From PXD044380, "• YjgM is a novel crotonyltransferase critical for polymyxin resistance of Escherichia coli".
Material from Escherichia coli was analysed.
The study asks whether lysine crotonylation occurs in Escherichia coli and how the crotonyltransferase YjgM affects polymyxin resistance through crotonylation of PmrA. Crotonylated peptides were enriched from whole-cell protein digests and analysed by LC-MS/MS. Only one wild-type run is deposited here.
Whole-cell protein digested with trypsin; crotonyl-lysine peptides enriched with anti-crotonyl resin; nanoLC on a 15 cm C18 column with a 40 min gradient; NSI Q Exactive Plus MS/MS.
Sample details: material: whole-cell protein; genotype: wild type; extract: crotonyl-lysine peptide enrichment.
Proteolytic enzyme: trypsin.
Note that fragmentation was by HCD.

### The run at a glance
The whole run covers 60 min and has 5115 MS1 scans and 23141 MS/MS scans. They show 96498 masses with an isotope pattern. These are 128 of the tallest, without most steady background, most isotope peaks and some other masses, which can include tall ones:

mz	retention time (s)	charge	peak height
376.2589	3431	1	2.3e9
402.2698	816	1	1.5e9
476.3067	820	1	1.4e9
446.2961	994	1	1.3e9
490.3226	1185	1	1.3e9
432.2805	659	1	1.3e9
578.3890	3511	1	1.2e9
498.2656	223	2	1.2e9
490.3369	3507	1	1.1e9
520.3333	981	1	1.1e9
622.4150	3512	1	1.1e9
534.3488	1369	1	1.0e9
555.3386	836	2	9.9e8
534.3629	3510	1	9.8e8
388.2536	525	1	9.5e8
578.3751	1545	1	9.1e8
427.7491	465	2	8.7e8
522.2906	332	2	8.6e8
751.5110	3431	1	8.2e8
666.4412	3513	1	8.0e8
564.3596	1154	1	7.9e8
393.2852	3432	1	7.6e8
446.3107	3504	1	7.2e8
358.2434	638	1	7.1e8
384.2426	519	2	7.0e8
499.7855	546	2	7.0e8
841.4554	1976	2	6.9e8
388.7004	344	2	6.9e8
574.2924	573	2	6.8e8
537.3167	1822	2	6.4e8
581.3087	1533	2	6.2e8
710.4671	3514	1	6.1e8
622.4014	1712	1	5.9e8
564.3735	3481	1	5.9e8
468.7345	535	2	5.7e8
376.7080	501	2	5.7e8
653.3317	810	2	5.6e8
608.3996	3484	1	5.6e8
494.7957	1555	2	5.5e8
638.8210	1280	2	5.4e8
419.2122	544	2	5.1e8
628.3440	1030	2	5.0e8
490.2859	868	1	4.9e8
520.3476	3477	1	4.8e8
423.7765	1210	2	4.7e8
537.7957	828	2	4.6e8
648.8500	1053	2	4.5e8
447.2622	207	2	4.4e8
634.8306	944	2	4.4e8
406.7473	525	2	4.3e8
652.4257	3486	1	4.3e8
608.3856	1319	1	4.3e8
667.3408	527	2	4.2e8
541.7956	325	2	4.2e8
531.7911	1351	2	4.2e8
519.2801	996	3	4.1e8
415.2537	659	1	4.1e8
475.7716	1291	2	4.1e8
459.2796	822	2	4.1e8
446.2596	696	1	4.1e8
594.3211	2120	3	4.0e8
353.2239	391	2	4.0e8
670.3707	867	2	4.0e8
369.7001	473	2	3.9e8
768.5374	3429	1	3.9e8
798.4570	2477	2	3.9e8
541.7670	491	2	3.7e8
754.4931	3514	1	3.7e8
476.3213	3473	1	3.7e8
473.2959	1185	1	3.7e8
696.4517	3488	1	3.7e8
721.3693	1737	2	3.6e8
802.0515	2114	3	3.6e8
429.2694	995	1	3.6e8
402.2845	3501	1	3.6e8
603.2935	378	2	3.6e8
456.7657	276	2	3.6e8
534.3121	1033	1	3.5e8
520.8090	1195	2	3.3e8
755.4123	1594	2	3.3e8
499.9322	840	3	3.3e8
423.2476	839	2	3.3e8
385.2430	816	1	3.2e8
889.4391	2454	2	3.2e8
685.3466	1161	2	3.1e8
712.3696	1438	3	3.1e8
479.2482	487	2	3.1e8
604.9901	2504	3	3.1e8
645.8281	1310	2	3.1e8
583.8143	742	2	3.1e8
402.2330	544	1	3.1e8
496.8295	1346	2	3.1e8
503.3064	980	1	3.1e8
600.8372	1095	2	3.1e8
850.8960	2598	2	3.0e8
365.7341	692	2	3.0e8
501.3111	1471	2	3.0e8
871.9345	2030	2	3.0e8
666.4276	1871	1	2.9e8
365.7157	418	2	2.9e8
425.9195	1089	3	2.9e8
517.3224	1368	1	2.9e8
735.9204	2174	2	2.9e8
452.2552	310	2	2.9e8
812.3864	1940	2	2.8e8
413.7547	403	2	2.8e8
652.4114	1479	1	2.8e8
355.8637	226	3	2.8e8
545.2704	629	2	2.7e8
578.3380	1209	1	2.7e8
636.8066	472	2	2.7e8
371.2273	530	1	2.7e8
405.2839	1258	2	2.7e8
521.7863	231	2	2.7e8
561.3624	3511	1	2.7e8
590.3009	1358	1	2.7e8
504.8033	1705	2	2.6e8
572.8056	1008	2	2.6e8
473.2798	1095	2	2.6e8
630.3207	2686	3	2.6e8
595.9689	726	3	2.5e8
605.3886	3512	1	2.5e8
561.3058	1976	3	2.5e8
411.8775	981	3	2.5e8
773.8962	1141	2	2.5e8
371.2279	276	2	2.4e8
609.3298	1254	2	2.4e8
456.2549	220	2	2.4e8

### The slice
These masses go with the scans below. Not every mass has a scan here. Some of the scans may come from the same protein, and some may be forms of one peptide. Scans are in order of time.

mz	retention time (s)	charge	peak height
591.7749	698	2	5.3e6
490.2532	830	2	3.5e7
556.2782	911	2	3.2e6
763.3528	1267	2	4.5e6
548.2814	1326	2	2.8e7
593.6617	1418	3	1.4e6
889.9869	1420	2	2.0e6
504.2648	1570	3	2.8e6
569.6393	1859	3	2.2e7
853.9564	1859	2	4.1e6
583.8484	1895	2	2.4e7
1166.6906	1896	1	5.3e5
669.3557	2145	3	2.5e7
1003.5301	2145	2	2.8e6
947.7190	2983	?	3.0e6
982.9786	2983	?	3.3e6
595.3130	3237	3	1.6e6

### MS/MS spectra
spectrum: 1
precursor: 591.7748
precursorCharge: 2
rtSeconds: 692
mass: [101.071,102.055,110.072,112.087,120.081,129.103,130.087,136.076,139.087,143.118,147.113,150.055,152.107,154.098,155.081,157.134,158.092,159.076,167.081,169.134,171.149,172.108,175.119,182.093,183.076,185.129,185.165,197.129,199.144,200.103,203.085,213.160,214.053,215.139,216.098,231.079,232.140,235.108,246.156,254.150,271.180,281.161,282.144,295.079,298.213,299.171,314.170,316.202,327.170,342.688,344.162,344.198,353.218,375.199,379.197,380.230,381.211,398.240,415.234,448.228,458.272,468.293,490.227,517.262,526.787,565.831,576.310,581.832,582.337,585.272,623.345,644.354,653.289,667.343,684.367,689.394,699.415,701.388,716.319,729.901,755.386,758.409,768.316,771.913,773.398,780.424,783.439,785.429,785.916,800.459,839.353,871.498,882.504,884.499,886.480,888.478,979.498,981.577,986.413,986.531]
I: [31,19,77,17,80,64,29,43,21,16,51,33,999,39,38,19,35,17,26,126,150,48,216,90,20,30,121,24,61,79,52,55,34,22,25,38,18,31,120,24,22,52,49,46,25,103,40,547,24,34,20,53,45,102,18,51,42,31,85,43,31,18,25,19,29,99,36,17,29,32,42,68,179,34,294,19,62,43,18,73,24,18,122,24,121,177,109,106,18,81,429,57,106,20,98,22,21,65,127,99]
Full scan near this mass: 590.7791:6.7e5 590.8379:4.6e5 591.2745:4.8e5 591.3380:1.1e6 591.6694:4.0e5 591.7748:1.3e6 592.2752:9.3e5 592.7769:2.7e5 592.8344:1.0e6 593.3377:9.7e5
Candidates:
* K[Crotonyl]FADYDEAR (probable, 90%)
Labelled peaks:
102.06,immonium E
112.09,immonium R-NH3
120.08,immonium F
136.08,immonium Y
158.09,y1-NH3
169.13,a1
175.12,y1
246.16,y2
316.20,a2
327.17,b2-NH3
344.20,b2
375.20,y3
415.23,b3
490.23,y4
653.29,y5
768.32,y6
839.35,y7
986.41,y8

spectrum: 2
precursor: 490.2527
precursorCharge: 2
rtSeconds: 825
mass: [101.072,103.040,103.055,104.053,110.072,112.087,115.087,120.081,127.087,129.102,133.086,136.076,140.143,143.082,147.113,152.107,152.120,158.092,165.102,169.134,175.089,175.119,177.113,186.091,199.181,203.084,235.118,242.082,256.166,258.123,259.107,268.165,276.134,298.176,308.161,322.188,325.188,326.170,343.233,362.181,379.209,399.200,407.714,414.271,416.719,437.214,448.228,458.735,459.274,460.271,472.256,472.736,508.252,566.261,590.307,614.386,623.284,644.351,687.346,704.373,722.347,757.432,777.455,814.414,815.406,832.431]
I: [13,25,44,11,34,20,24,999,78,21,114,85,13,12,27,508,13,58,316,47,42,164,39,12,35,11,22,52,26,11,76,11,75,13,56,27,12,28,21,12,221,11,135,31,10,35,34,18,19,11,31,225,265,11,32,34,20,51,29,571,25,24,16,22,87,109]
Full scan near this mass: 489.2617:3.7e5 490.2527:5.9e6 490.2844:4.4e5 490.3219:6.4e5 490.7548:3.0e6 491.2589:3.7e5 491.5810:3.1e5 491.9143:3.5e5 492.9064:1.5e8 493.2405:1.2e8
Candidates:
* FQK[Crotonyl]EGFR (secure, 99%)
Labelled peaks:
101.07,immonium Q
112.09,immonium R-NH3
120.08,immonium F
158.09,y1-NH3
175.12,y1
258.12,b2-H2O
259.11,b2-NH3
276.13,b2
298.18,internal-K[Crotonyl]E-CO
308.16,internal-K[Crotonyl]E-H2O
322.19,y2
325.19,internal-QK[Crotonyl]
326.17,internal-K[Crotonyl]E
362.18,y3-NH3
379.21,y3
407.71,y6-H2O++
416.72,y6++
472.26,b3
508.25,y4
687.35,y5-NH3
704.37,y5
814.41,y6-H2O
815.41,y6-NH3
832.43,y6

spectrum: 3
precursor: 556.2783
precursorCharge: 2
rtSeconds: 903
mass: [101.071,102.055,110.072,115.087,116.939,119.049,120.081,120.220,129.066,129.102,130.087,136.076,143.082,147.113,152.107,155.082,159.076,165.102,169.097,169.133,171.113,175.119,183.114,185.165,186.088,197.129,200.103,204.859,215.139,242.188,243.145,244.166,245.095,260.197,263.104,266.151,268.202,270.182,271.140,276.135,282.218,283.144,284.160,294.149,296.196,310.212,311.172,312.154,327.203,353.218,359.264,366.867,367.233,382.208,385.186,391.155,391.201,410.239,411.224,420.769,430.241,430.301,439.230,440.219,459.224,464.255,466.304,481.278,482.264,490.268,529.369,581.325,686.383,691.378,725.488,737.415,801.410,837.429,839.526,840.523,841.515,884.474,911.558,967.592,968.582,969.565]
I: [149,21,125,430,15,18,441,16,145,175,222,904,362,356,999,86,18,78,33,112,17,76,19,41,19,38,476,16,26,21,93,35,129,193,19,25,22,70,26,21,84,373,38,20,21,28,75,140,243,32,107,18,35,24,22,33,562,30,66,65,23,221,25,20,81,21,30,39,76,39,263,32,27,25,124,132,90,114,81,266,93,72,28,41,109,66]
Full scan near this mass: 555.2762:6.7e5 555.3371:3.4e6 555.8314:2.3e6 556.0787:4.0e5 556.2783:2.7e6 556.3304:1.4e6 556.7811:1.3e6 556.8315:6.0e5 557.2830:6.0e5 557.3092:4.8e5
Candidates:
* YFDK[Crotonyl]VPM[Oxidation]K (secure, 99%)
Labelled peaks:
120.08,immonium F
129.10,y1-H2O
130.09,y1-NH3
136.08,immonium Y
147.11,y1
276.14,y2-H2O
283.14,a2
294.15,y2
327.20,y3-CH4SO
391.20,y3
411.22,internal-DK[Crotonyl]V
459.22,internal-FDK[Crotonyl]
490.27,y4
686.38,y5
737.42,y6-CH4SO
801.41,y6

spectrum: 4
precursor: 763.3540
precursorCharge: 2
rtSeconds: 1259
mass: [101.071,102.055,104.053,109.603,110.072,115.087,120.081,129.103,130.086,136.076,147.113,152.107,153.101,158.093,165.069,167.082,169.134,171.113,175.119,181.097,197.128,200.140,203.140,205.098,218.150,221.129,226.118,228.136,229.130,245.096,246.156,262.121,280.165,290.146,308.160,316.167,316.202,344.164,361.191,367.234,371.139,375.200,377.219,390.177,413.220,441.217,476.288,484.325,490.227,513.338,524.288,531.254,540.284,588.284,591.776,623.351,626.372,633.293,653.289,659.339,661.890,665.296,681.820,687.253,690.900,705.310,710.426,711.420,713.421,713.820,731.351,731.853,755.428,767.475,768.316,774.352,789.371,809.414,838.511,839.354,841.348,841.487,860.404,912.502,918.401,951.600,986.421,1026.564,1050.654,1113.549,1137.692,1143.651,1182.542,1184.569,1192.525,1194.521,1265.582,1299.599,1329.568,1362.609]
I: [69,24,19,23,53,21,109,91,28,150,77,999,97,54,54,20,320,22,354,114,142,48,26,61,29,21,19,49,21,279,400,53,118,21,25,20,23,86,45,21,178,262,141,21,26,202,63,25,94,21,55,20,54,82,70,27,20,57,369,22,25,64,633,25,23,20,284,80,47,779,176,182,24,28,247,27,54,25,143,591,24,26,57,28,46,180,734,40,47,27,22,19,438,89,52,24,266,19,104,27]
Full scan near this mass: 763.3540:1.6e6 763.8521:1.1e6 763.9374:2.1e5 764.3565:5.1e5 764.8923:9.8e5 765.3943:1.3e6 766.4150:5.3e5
Relative to scan 1, this peptide measures about 343.16 Da heavier. Recurring here: scan 1's y1, y2, y3, y4, y5, y6, y7 and y8.
Candidates:
* VPM[Oxidation]K[Crotonyl]FADYDEAR (secure, 99%)
Labelled peaks:
102.06,immonium E
104.05,immonium M
120.08,immonium F
136.08,immonium Y
158.09,y1-NH3
169.13,a2
175.12,y1
197.13,b2
229.13,y2-NH3
245.10,internal-PM[Oxidation]
246.16,y2
280.17,b3-CH4SO
316.17,a3
344.16,b3
375.20,y3
441.22,internal-PM[Oxidation]K[Crotonyl]
476.29,b4-CH4SO
490.23,y4
540.28,b4
588.28,internal-PM[Oxidation]K[Crotonyl]F
591.78,y9++
623.35,b5-CH4SO
633.29,y10-CH4SO++
653.29,y5
665.30,y10++
681.82,y11-CH4SO++
705.31,y11-NH3++
713.82,y11++
731.35,precursor-CH4SO++
731.85,precursor-CH4SO++ M+1
768.32,y6
774.35,internal-PM[Oxidation]K[Crotonyl]FAD
809.41,b7-CH4SO
839.35,y7
986.42,y8
1182.54,y9
1265.58,y10-CH4SO
1329.57,y10

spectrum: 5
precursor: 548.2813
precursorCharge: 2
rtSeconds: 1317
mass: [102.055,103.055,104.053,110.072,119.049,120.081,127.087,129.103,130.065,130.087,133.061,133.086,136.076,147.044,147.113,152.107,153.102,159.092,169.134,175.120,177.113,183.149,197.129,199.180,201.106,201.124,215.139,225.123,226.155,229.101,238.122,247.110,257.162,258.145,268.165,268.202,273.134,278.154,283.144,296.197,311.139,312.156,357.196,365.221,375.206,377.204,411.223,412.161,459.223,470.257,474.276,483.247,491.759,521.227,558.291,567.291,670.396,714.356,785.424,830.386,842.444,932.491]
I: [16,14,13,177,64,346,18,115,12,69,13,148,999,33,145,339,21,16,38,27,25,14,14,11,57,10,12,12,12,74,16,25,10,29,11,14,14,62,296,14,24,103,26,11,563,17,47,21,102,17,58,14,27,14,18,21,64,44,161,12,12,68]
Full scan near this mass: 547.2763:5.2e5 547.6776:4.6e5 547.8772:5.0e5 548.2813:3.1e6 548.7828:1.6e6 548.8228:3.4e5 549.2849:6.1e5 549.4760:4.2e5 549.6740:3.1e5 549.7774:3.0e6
Relative to scan 3, the neutral mass is about 15.99 Da lighter. Recurring here: that scan's y1. Moved by the same mass: scan 3's y2 to 278.15, y3 to 375.21, y4 to 474.28, y5 to 670.40, y6 to 785.42.
Candidates:
* YFDK[Crotonyl]VPMK (secure, 99%)
Labelled peaks:
104.05,immonium M
120.08,immonium F
129.10,y1-H2O
130.09,y1-NH3
136.08,immonium Y
147.11,y1
169.13,internal-VP-CO
197.13,internal-VP
201.11,internal-PM-CO
229.10,internal-PM
268.20,internal-K[Crotonyl]V-CO
278.15,y2
283.14,a2
296.20,internal-K[Crotonyl]V
311.14,b2
312.16,internal-DK[Crotonyl]
357.20,y3-H2O
375.21,y3
411.22,internal-DK[Crotonyl]V
459.22,internal-FDK[Crotonyl]
474.28,y4
558.29,internal-FDK[Crotonyl]V
670.40,y5
785.42,y6
932.49,y7

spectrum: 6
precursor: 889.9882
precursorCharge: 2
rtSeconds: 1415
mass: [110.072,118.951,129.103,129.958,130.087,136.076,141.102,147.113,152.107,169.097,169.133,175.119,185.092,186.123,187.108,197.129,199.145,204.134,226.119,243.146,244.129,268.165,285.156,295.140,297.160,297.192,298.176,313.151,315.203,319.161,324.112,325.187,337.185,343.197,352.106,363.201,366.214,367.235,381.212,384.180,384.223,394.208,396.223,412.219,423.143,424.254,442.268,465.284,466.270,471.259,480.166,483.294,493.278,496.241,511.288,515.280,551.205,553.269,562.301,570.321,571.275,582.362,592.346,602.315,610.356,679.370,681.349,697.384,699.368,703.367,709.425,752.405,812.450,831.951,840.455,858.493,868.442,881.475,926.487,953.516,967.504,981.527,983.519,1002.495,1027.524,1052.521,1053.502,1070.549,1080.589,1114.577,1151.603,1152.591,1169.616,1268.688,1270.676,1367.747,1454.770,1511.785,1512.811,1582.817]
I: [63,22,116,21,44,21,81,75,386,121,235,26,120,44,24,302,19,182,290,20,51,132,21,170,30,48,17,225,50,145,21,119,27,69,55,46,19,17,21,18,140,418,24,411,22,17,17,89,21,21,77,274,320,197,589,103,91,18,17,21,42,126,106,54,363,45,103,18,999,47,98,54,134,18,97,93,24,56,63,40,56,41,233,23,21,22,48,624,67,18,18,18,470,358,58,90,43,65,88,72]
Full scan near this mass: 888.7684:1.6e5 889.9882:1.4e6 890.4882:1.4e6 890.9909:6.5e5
Candidates:
* VPAGSVVVSGNLPSK[Crotonyl]DGK (secure, 99%)
Labelled peaks:
129.10,y1-H2O
130.09,y1-NH3
141.10,internal-PA-CO
147.11,y1
169.10,internal-PA
169.13,a2
185.09,internal-PS
186.12,y2-H2O
187.11,y2-NH3
197.13,b2
199.15,internal-VV
204.13,y2
226.12,internal-PAG
244.13,internal-GSV
268.17,b3
285.16,internal-GNL
297.19,a4
298.18,internal-LPS
313.15,internal-PAGS
319.16,y3
325.19,b4
343.20,internal-GSVV
363.20,internal-PSK[Crotonyl]-H2O
381.21,internal-PSK[Crotonyl]
384.22,a5
394.21,b5-H2O
412.22,b5
483.29,a6
493.28,b6-H2O
496.24,internal-PSK[Crotonyl]D
511.29,b6
515.28,y4
582.36,a7
592.35,b7-H2O
602.32,y5
610.36,b7
699.37,y6
709.43,b8
812.45,y7
840.46,y17++
881.48,precursor-NH3++
926.49,y8
983.52,y9
1070.55,y10
1151.60,y11-H2O
1152.59,y11-NH3
1169.62,y11
1268.69,y12
1367.75,y13

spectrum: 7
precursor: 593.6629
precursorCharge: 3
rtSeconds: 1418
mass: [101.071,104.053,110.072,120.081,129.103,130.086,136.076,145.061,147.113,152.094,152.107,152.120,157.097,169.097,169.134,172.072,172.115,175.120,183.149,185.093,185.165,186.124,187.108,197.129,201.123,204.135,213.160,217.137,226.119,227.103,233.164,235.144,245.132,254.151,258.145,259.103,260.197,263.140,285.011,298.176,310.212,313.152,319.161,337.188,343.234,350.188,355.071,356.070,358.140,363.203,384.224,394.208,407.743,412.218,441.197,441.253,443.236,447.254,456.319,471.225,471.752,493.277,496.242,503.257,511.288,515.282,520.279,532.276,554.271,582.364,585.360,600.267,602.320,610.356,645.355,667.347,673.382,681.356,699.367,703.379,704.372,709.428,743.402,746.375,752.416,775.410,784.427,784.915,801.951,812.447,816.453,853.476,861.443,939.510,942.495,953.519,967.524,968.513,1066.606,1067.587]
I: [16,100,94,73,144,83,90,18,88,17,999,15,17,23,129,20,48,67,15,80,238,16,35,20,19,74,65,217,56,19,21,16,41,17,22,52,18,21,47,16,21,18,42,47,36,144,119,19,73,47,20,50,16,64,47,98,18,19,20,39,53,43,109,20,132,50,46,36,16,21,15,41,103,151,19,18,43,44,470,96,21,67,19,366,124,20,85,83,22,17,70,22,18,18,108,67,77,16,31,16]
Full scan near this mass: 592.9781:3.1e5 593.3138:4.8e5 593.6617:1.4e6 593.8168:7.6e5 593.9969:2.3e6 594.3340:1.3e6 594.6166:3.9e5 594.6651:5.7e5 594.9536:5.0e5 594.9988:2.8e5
Same neutral mass as scan 6, in a different charge state and at about the same time. The peaks in common include that scan's b8, y1, y2, y3, y4, y5, y6 and y7.
Candidates:
* VPAGSVVVSGNLPSK[Crotonyl]DGK (secure, 99%)
Labelled peaks:
129.10,y1-H2O
130.09,y1-NH3
147.11,y1
169.13,a2
186.12,y2-H2O
187.11,y2-NH3
197.13,b2
204.14,y2
226.12,internal-PAG
258.15,y4++
259.10,internal-SGN
298.18,internal-LPS
313.15,internal-PAGS
319.16,y3
350.19,y6++
384.22,a5
394.21,b5-H2O
412.22,b5
493.28,b6-H2O
496.24,internal-PSK[Crotonyl]D
511.29,b6
515.28,y4
582.36,a7
602.32,y5
610.36,b7
681.36,y6-H2O
699.37,y6
709.43,b8
812.45,y7
853.48,b10
967.52,b11

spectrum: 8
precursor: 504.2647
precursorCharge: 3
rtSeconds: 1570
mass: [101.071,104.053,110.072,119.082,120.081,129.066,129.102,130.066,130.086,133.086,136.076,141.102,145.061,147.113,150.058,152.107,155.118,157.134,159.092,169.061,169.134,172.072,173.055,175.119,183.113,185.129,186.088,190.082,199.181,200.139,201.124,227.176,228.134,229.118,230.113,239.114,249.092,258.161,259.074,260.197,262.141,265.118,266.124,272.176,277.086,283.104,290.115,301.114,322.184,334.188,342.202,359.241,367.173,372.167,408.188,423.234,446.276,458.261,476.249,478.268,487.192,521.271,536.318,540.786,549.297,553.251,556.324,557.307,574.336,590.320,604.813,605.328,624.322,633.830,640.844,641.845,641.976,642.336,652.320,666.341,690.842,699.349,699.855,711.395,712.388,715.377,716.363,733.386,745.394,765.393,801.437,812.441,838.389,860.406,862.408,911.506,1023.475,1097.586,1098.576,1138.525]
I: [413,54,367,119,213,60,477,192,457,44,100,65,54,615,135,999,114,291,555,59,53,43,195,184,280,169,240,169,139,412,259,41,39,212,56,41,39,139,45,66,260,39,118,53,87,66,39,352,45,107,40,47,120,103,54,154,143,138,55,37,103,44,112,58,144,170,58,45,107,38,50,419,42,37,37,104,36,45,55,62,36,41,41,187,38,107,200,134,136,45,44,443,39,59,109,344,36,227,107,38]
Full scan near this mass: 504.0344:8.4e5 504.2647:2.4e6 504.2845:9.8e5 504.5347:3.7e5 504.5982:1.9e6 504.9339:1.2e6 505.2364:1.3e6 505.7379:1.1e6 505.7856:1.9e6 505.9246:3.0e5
Candidates:
* IDGQWVTHQWLK (secure, 99%)
Labelled peaks:
101.07,immonium Q
110.07,immonium H
129.10,y1-H2O
130.09,y1-NH3
147.11,y1
159.09,immonium W
201.12,a2
229.12,b2
260.20,y2
301.11,internal-DGQ
367.17,internal-THQ
372.17,internal-GQW
446.28,y3
487.19,internal-DGQW
540.79,y8-NH3++
549.30,y8++
553.25,internal-THQW
556.32,y4-H2O
557.31,y4-NH3
574.34,y4
604.81,y9-NH3++
641.85,y10++
690.84,y11-NH3++
699.35,b6
711.40,y5
812.44,y6
911.51,y7
1097.59,y8

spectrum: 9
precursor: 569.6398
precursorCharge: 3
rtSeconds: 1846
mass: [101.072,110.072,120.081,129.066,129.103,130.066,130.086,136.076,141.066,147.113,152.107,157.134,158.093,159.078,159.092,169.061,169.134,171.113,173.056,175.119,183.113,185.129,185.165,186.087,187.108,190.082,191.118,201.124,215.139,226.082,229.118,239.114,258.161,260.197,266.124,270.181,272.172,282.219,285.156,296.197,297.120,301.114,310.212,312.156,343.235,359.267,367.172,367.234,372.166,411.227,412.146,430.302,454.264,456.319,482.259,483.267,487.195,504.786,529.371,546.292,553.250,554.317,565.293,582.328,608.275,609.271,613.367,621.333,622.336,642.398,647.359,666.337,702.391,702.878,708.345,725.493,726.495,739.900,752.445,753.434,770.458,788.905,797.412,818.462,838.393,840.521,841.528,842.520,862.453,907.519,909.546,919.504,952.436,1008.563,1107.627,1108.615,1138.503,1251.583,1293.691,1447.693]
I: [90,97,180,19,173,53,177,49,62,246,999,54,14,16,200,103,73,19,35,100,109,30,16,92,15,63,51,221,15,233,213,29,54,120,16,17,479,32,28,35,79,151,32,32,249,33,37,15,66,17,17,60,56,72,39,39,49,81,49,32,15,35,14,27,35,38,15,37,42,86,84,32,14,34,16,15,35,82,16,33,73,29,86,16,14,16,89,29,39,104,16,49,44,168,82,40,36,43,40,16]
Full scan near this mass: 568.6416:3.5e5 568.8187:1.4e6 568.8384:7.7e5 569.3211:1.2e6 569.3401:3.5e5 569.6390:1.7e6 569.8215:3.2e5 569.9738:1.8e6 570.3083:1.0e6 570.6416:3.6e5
Relative to scan 8, this peptide measures about 196.13 Da heavier. Shared peaks include scan 8's b2 and y1. Moved by the same mass: that scan's y2 to 456.32 (y3 here), y3 to 642.40 (y4 here), y4 to 770.46 (y5 here), y5 to 907.52 (y6 here), y6 to 1008.56 (y7 here).
Candidates:
* IDGQWVTHQWLK[Crotonyl]K (secure, 99%)
Labelled peaks:
101.07,immonium Q
110.07,immonium H
129.10,y1-H2O
130.09,y1-NH3
147.11,y1
159.09,immonium W
201.12,a2
229.12,b2
301.11,internal-DGQ
343.24,y2
367.17,internal-THQ
372.17,internal-GQW
454.26,y6++
456.32,y3
487.20,internal-DGQW
504.79,y7++
553.25,internal-THQW
554.32,y8++
565.29,internal-HQWL
642.40,y4
647.36,y9++
702.39,y10-H2O++
702.88,y10-NH3++
739.90,y11++
753.43,y5-NH3
770.46,y5
788.91,y12-NH3++
797.41,y12++
907.52,y6
1008.56,y7
1107.63,y8
1251.58,b10

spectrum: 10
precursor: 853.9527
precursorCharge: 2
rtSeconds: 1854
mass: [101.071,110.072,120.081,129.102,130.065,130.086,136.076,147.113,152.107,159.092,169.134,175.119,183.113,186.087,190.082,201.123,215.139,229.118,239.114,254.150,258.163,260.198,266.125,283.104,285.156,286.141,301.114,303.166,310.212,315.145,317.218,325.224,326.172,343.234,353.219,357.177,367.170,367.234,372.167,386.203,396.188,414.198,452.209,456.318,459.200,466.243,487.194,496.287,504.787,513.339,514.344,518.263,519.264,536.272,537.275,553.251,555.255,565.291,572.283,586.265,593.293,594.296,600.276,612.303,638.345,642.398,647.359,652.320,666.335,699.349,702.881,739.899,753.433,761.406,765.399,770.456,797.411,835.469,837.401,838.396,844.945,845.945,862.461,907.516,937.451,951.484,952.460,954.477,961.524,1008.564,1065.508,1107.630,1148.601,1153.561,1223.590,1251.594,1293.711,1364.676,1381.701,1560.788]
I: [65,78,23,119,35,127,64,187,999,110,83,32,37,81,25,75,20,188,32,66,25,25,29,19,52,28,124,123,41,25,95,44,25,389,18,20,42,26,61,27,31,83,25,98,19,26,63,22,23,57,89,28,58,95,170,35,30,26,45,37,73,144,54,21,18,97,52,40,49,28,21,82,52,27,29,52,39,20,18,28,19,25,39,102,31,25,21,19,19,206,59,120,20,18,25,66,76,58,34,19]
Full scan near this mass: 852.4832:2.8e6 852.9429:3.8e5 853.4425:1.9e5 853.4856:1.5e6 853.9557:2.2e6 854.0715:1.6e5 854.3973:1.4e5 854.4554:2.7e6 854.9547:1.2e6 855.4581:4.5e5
The same neutral mass as scan 9, in a different charge state and at about the same time. The peaks in common include scan 9's y5, y6, y7, y7++, y8, y9++, y11++ and y12++.
Candidates:
* IDGQWVTHQWLK[Crotonyl]K (secure, 99%)
Labelled peaks:
101.07,immonium Q
110.07,immonium H
129.10,y1-H2O
130.09,y1-NH3
147.11,y1
159.09,immonium W
201.12,a2
229.12,b2
286.14,b3
301.11,internal-DGQ
325.22,y2-H2O
343.23,y2
367.17,internal-THQ
372.17,internal-GQW
386.20,a4
396.19,b4-H2O
414.20,b4
456.32,y3
466.24,internal-VTHQ
487.19,internal-DGQW
504.79,y7++
553.25,internal-THQW
565.29,internal-HQWL
572.28,a5
600.28,b5
642.40,y4
647.36,y9++
699.35,b6
702.88,y10-NH3++
739.90,y11++
753.43,y5-NH3
770.46,y5
797.41,y12++
844.95,precursor-H2O++
907.52,y6
937.45,b8
1008.56,y7
1065.51,b9
1107.63,y8
1223.59,a10
1251.59,b10
1293.71,y9
1364.68,b11
1560.79,b12

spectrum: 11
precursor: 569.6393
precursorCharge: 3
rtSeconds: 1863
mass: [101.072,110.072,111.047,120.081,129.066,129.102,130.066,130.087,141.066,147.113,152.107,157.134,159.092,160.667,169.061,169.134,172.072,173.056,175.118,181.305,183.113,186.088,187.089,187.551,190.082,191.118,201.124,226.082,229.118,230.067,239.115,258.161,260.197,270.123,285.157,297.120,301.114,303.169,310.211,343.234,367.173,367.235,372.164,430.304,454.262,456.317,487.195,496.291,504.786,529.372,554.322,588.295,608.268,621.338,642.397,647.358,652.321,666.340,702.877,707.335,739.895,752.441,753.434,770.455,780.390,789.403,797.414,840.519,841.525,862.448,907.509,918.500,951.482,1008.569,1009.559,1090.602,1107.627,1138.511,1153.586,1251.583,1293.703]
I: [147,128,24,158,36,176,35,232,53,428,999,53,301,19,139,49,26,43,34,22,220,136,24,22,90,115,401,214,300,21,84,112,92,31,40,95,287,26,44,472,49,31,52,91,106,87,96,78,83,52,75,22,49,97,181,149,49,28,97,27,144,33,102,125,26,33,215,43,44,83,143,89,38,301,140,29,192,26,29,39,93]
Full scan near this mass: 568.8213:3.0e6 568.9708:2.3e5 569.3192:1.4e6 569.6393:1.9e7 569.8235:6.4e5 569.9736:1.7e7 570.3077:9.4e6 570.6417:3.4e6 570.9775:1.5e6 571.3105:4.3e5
The same precursor as scan 9 and at about the same time. Recurring here: scan 9's y6++, y7, y7++, y8, y8++, y9++, y11++ and y12++.
Candidates:
* IDGQWVTHQWLK[Crotonyl]K (secure, 99%)
Labelled peaks:
101.07,immonium Q
110.07,immonium H
129.10,y1-H2O
130.09,y1-NH3
147.11,y1
159.09,immonium W
173.06,internal-DG
186.09,internal-GQ
187.09,internal-GQ M+1
201.12,a2
229.12,b2
239.12,internal-TH
301.11,internal-DGQ
310.21,internal-LK[Crotonyl]
343.23,y2
367.17,internal-THQ
372.16,internal-GQW
454.26,y6++
456.32,y3
487.20,internal-DGQW
496.29,internal-WLK[Crotonyl]
504.79,y7++
554.32,y8++
642.40,y4
647.36,y9++
702.88,y10-NH3++
739.90,y11++
753.43,y5-NH3
770.46,y5
797.41,y12++
907.51,y6
1008.57,y7
1090.60,y8-NH3
1107.63,y8
1251.58,b10
1293.70,y9

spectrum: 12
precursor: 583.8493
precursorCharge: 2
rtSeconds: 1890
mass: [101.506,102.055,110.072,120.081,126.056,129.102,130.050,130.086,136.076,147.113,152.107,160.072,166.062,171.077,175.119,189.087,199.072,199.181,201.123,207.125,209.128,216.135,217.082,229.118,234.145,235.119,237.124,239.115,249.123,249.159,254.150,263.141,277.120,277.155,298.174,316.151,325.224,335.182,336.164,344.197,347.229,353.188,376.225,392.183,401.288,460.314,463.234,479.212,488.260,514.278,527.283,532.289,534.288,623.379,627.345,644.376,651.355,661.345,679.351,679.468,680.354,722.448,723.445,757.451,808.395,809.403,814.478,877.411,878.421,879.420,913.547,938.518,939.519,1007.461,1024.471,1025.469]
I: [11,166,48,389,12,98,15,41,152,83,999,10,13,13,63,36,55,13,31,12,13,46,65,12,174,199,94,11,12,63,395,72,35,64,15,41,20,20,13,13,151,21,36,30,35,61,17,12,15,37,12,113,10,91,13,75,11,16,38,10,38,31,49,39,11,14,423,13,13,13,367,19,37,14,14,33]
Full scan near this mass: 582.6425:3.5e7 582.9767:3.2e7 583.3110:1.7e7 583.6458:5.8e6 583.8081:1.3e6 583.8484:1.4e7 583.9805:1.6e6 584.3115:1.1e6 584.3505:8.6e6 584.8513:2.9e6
Candidates:
* GK[Crotonyl]VGINELLR (secure, 99%)
Labelled peaks:
102.06,immonium E
175.12,y1
237.12,b2-NH3
254.15,b2
325.22,a3
401.29,y3
627.35,y5-NH3
644.38,y5
757.45,y6
814.48,y7
913.55,y8

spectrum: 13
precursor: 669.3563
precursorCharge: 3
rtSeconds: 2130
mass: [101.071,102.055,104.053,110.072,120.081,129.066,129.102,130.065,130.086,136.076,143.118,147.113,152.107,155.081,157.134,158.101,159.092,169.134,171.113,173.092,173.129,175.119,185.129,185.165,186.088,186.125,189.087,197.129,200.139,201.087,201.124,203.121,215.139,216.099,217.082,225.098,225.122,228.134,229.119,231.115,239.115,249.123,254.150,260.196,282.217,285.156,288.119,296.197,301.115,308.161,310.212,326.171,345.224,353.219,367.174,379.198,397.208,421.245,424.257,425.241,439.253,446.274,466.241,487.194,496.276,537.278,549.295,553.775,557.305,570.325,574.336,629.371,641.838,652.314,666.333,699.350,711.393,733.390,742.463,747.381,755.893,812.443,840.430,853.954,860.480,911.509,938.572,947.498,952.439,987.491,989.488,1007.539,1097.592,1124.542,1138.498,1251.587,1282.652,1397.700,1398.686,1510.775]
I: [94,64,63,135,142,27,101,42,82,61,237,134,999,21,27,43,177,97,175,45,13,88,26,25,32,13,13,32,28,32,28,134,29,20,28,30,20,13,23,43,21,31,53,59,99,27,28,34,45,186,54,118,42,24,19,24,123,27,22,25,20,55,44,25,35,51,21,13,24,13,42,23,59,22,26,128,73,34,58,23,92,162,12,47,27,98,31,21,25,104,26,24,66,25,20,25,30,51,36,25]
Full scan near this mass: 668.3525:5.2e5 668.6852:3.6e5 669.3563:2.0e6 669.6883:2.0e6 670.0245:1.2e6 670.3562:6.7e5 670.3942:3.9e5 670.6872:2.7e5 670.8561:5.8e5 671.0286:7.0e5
Compared with scan 8, the neutral mass is about 495.27 Da heavier. Recurring here: that scan's y3, y4, y5, y6, y7, y8, y8++ and y10++.
Candidates:
* VAEK[Crotonyl]IDGQWVTHQWLK (secure, 99%)
Labelled peaks:
101.07,immonium Q
102.06,immonium E
110.07,immonium H
129.10,y1-H2O
130.09,y1-NH3
143.12,a2
147.11,y1
159.09,immonium W
171.11,b2
260.20,y2
301.12,internal-DGQ
367.17,internal-THQ
379.20,internal-AEK[Crotonyl]-H2O
397.21,internal-AEK[Crotonyl]
421.25,internal-EK[Crotonyl]I-H2O
425.24,internal-K[Crotonyl]ID
439.25,internal-EK[Crotonyl]I
446.27,y3
466.24,internal-VTHQ
487.19,internal-DGQW
496.28,b4
549.30,y8++
557.31,y4-NH3
574.34,y4
641.84,y10++
699.35,y11++
711.39,y5
747.38,y12-NH3++
755.89,y12++
812.44,y6
853.95,y13++
911.51,y7
1097.59,y8
1282.65,y10
1397.70,y11
1510.78,y12

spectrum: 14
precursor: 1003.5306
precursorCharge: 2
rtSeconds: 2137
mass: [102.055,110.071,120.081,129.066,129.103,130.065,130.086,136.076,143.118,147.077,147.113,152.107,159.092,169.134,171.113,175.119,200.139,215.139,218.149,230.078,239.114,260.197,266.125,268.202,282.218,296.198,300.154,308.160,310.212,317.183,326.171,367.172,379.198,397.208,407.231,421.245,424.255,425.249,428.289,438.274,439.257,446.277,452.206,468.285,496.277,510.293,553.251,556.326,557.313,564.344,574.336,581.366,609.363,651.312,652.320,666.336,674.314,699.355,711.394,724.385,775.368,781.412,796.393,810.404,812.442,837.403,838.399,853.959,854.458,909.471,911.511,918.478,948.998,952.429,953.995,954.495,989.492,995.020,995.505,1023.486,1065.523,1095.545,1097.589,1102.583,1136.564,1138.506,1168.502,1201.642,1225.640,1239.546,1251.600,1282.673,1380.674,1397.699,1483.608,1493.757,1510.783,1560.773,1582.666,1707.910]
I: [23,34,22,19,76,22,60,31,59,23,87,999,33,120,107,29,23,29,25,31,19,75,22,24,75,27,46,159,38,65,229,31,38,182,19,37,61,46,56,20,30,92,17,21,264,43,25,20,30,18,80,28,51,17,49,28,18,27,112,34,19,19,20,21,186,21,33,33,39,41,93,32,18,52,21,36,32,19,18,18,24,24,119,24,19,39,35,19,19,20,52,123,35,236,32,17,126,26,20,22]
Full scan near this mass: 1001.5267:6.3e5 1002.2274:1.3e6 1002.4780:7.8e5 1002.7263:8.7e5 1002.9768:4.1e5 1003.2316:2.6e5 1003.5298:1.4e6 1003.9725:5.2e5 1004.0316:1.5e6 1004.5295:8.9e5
Same neutral mass as scan 13, in a different charge state and at about the same time. Recurring here: that scan's y6, y7, y8, y10, y11, y11++, y12 and y13++.
Candidates:
* VAEK[Crotonyl]IDGQWVTHQWLK (secure, 99%)
Labelled peaks:
102.06,immonium E
110.07,immonium H
129.10,y1-H2O
130.09,y1-NH3
143.12,a2
147.11,y1
159.09,immonium W
171.11,b2
260.20,y2
300.15,b3
367.17,internal-THQ
379.20,internal-AEK[Crotonyl]-H2O
397.21,internal-AEK[Crotonyl]
421.25,internal-EK[Crotonyl]I-H2O
439.26,internal-EK[Crotonyl]I
446.28,y3
452.21,internal-HQW
468.29,a4
496.28,b4
510.29,internal-AEK[Crotonyl]I
553.25,internal-THQW
556.33,y4-H2O
557.31,y4-NH3
574.34,y4
581.37,a5
609.36,b5
699.36,y11++
711.39,y5
724.39,b6
781.41,b7
812.44,y6
853.96,y13++
854.46,y13++ M+1
909.47,b8
911.51,y7
918.48,y14++
954.00,y15++
954.50,y15++ M+1
995.02,precursor-NH3++
1095.55,b9
1097.59,y8
1225.64,y9
1282.67,y10
1380.67,y11-NH3
1397.70,y11
1493.76,y12-NH3
1510.78,y12
1560.77,b13

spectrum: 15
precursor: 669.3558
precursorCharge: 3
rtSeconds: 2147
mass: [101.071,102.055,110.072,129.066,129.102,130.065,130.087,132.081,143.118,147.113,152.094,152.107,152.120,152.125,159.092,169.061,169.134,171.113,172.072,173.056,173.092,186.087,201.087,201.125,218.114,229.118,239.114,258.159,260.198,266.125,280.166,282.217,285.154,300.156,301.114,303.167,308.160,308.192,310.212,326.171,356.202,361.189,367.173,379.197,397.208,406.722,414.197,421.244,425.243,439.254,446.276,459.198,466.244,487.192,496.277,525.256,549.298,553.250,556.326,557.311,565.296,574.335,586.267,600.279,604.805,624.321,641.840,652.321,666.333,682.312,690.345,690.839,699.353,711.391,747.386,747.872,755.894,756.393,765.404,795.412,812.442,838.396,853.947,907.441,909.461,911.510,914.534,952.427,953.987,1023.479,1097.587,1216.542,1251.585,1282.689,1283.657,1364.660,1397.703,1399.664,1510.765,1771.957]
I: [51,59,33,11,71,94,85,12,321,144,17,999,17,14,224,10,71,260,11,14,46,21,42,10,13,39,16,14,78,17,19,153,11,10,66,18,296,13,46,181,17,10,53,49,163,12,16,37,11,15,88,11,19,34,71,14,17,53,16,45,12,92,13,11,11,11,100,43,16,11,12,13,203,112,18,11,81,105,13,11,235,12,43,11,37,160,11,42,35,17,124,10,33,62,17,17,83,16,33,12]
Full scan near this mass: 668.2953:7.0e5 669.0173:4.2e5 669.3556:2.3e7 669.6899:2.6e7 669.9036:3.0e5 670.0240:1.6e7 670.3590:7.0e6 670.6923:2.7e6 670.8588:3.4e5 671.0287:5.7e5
Same neutral mass as scan 14, at another charge and at about the same time. The peaks in common include that scan's y7, y8, y10, y11, y11++, y12, y13++ and y15++.
Candidates:
* VAEK[Crotonyl]IDGQWVTHQWLK (secure, 99%)
Labelled peaks:
101.07,immonium Q
102.06,immonium E
110.07,immonium H
129.10,y1-H2O
130.09,y1-NH3
143.12,a2
147.11,y1
159.09,immonium W
171.11,b2
173.06,internal-DG
173.09,internal-AE-CO
186.09,internal-GQ
201.09,internal-AE
201.13,internal-VT
229.12,internal-ID
239.11,internal-TH
260.20,y2
266.13,internal-HQ
282.22,internal-K[Crotonyl]I-CO
300.16,b3
301.11,internal-DGQ
308.16,internal-EK[Crotonyl]-H2O
310.21,internal-K[Crotonyl]I
326.17,internal-EK[Crotonyl]
356.20,y5++
367.17,internal-THQ
379.20,internal-AEK[Crotonyl]-H2O
397.21,internal-AEK[Crotonyl]
406.72,y6++
414.20,internal-IDGQ
421.24,internal-EK[Crotonyl]I-H2O
425.24,internal-K[Crotonyl]ID
439.25,internal-EK[Crotonyl]I
446.28,y3
466.24,internal-VTHQ
487.19,internal-DGQW
496.28,b4
549.30,y8++
553.25,internal-THQW
556.33,y4-H2O
557.31,y4-NH3
574.34,y4
604.81,y9-NH3++
641.84,y10++
690.35,y11-H2O++
690.84,y11-NH3++
699.35,y11++
711.39,y5
747.39,y12-NH3++
755.89,y12++
756.39,y12++ M+1
795.41,y6-NH3
812.44,y6
853.95,y13++
909.46,b8
911.51,y7
953.99,y15++
1097.59,y8
1282.69,y10
1397.70,y11
1510.77,y12

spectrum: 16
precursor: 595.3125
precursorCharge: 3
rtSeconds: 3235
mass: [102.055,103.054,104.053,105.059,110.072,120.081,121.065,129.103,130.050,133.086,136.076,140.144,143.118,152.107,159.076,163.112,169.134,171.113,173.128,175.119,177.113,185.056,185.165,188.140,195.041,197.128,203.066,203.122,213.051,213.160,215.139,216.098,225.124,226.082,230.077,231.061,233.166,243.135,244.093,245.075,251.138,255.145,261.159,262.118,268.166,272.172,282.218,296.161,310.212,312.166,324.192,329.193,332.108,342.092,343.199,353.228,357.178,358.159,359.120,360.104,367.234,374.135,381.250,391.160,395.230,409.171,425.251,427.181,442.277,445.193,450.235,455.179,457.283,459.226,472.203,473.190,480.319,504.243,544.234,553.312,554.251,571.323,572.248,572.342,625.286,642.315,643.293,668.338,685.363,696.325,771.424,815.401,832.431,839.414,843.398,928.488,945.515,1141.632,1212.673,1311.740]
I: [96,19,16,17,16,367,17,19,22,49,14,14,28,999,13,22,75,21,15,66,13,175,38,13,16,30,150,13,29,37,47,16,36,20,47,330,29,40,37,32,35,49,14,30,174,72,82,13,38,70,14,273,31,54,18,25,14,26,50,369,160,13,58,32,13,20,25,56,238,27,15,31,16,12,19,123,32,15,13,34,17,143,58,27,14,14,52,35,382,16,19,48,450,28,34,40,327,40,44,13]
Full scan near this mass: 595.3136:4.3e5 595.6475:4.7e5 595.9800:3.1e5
Candidates: no peptide assigned

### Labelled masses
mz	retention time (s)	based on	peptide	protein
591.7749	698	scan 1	K[Crotonyl]FADYDEAR	dapD
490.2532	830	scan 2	FQK[Crotonyl]EGFR	dapD
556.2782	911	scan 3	YFDK[Crotonyl]VPM[Oxidation]K	dapD
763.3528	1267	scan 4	VPM[Oxidation]K[Crotonyl]FADYDEAR	dapD
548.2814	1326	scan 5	YFDK[Crotonyl]VPMK	dapD
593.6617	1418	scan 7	VPAGSVVVSGNLPSK[Crotonyl]DGK	dapD
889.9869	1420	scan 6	VPAGSVVVSGNLPSK[Crotonyl]DGK	dapD
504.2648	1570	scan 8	IDGQWVTHQWLK	dapD
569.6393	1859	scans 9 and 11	IDGQWVTHQWLK[Crotonyl]K	dapD
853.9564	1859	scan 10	IDGQWVTHQWLK[Crotonyl]K	dapD
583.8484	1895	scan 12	GK[Crotonyl]VGINELLR	dapD
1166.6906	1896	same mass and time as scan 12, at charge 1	GK[Crotonyl]VGINELLR	dapD
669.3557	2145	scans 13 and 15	VAEK[Crotonyl]IDGQWVTHQWLK	dapD
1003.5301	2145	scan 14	VAEK[Crotonyl]IDGQWVTHQWLK	dapD
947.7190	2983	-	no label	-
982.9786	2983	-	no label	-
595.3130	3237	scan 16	no label	-

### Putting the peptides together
- Scans 1, 2, 3, 4, 5, 6, 7, 8, 9, 10, 11, 12, 13, 14 and 15: 9 peptides of 2,3,4,5-tetrahydropyridine-2,6-dicarboxylate N-succinyltransferase (dapD, Q8X8Y7). These scans cover residues 45-61, 82-104, 227-244 and 262-271 of its 274 residues.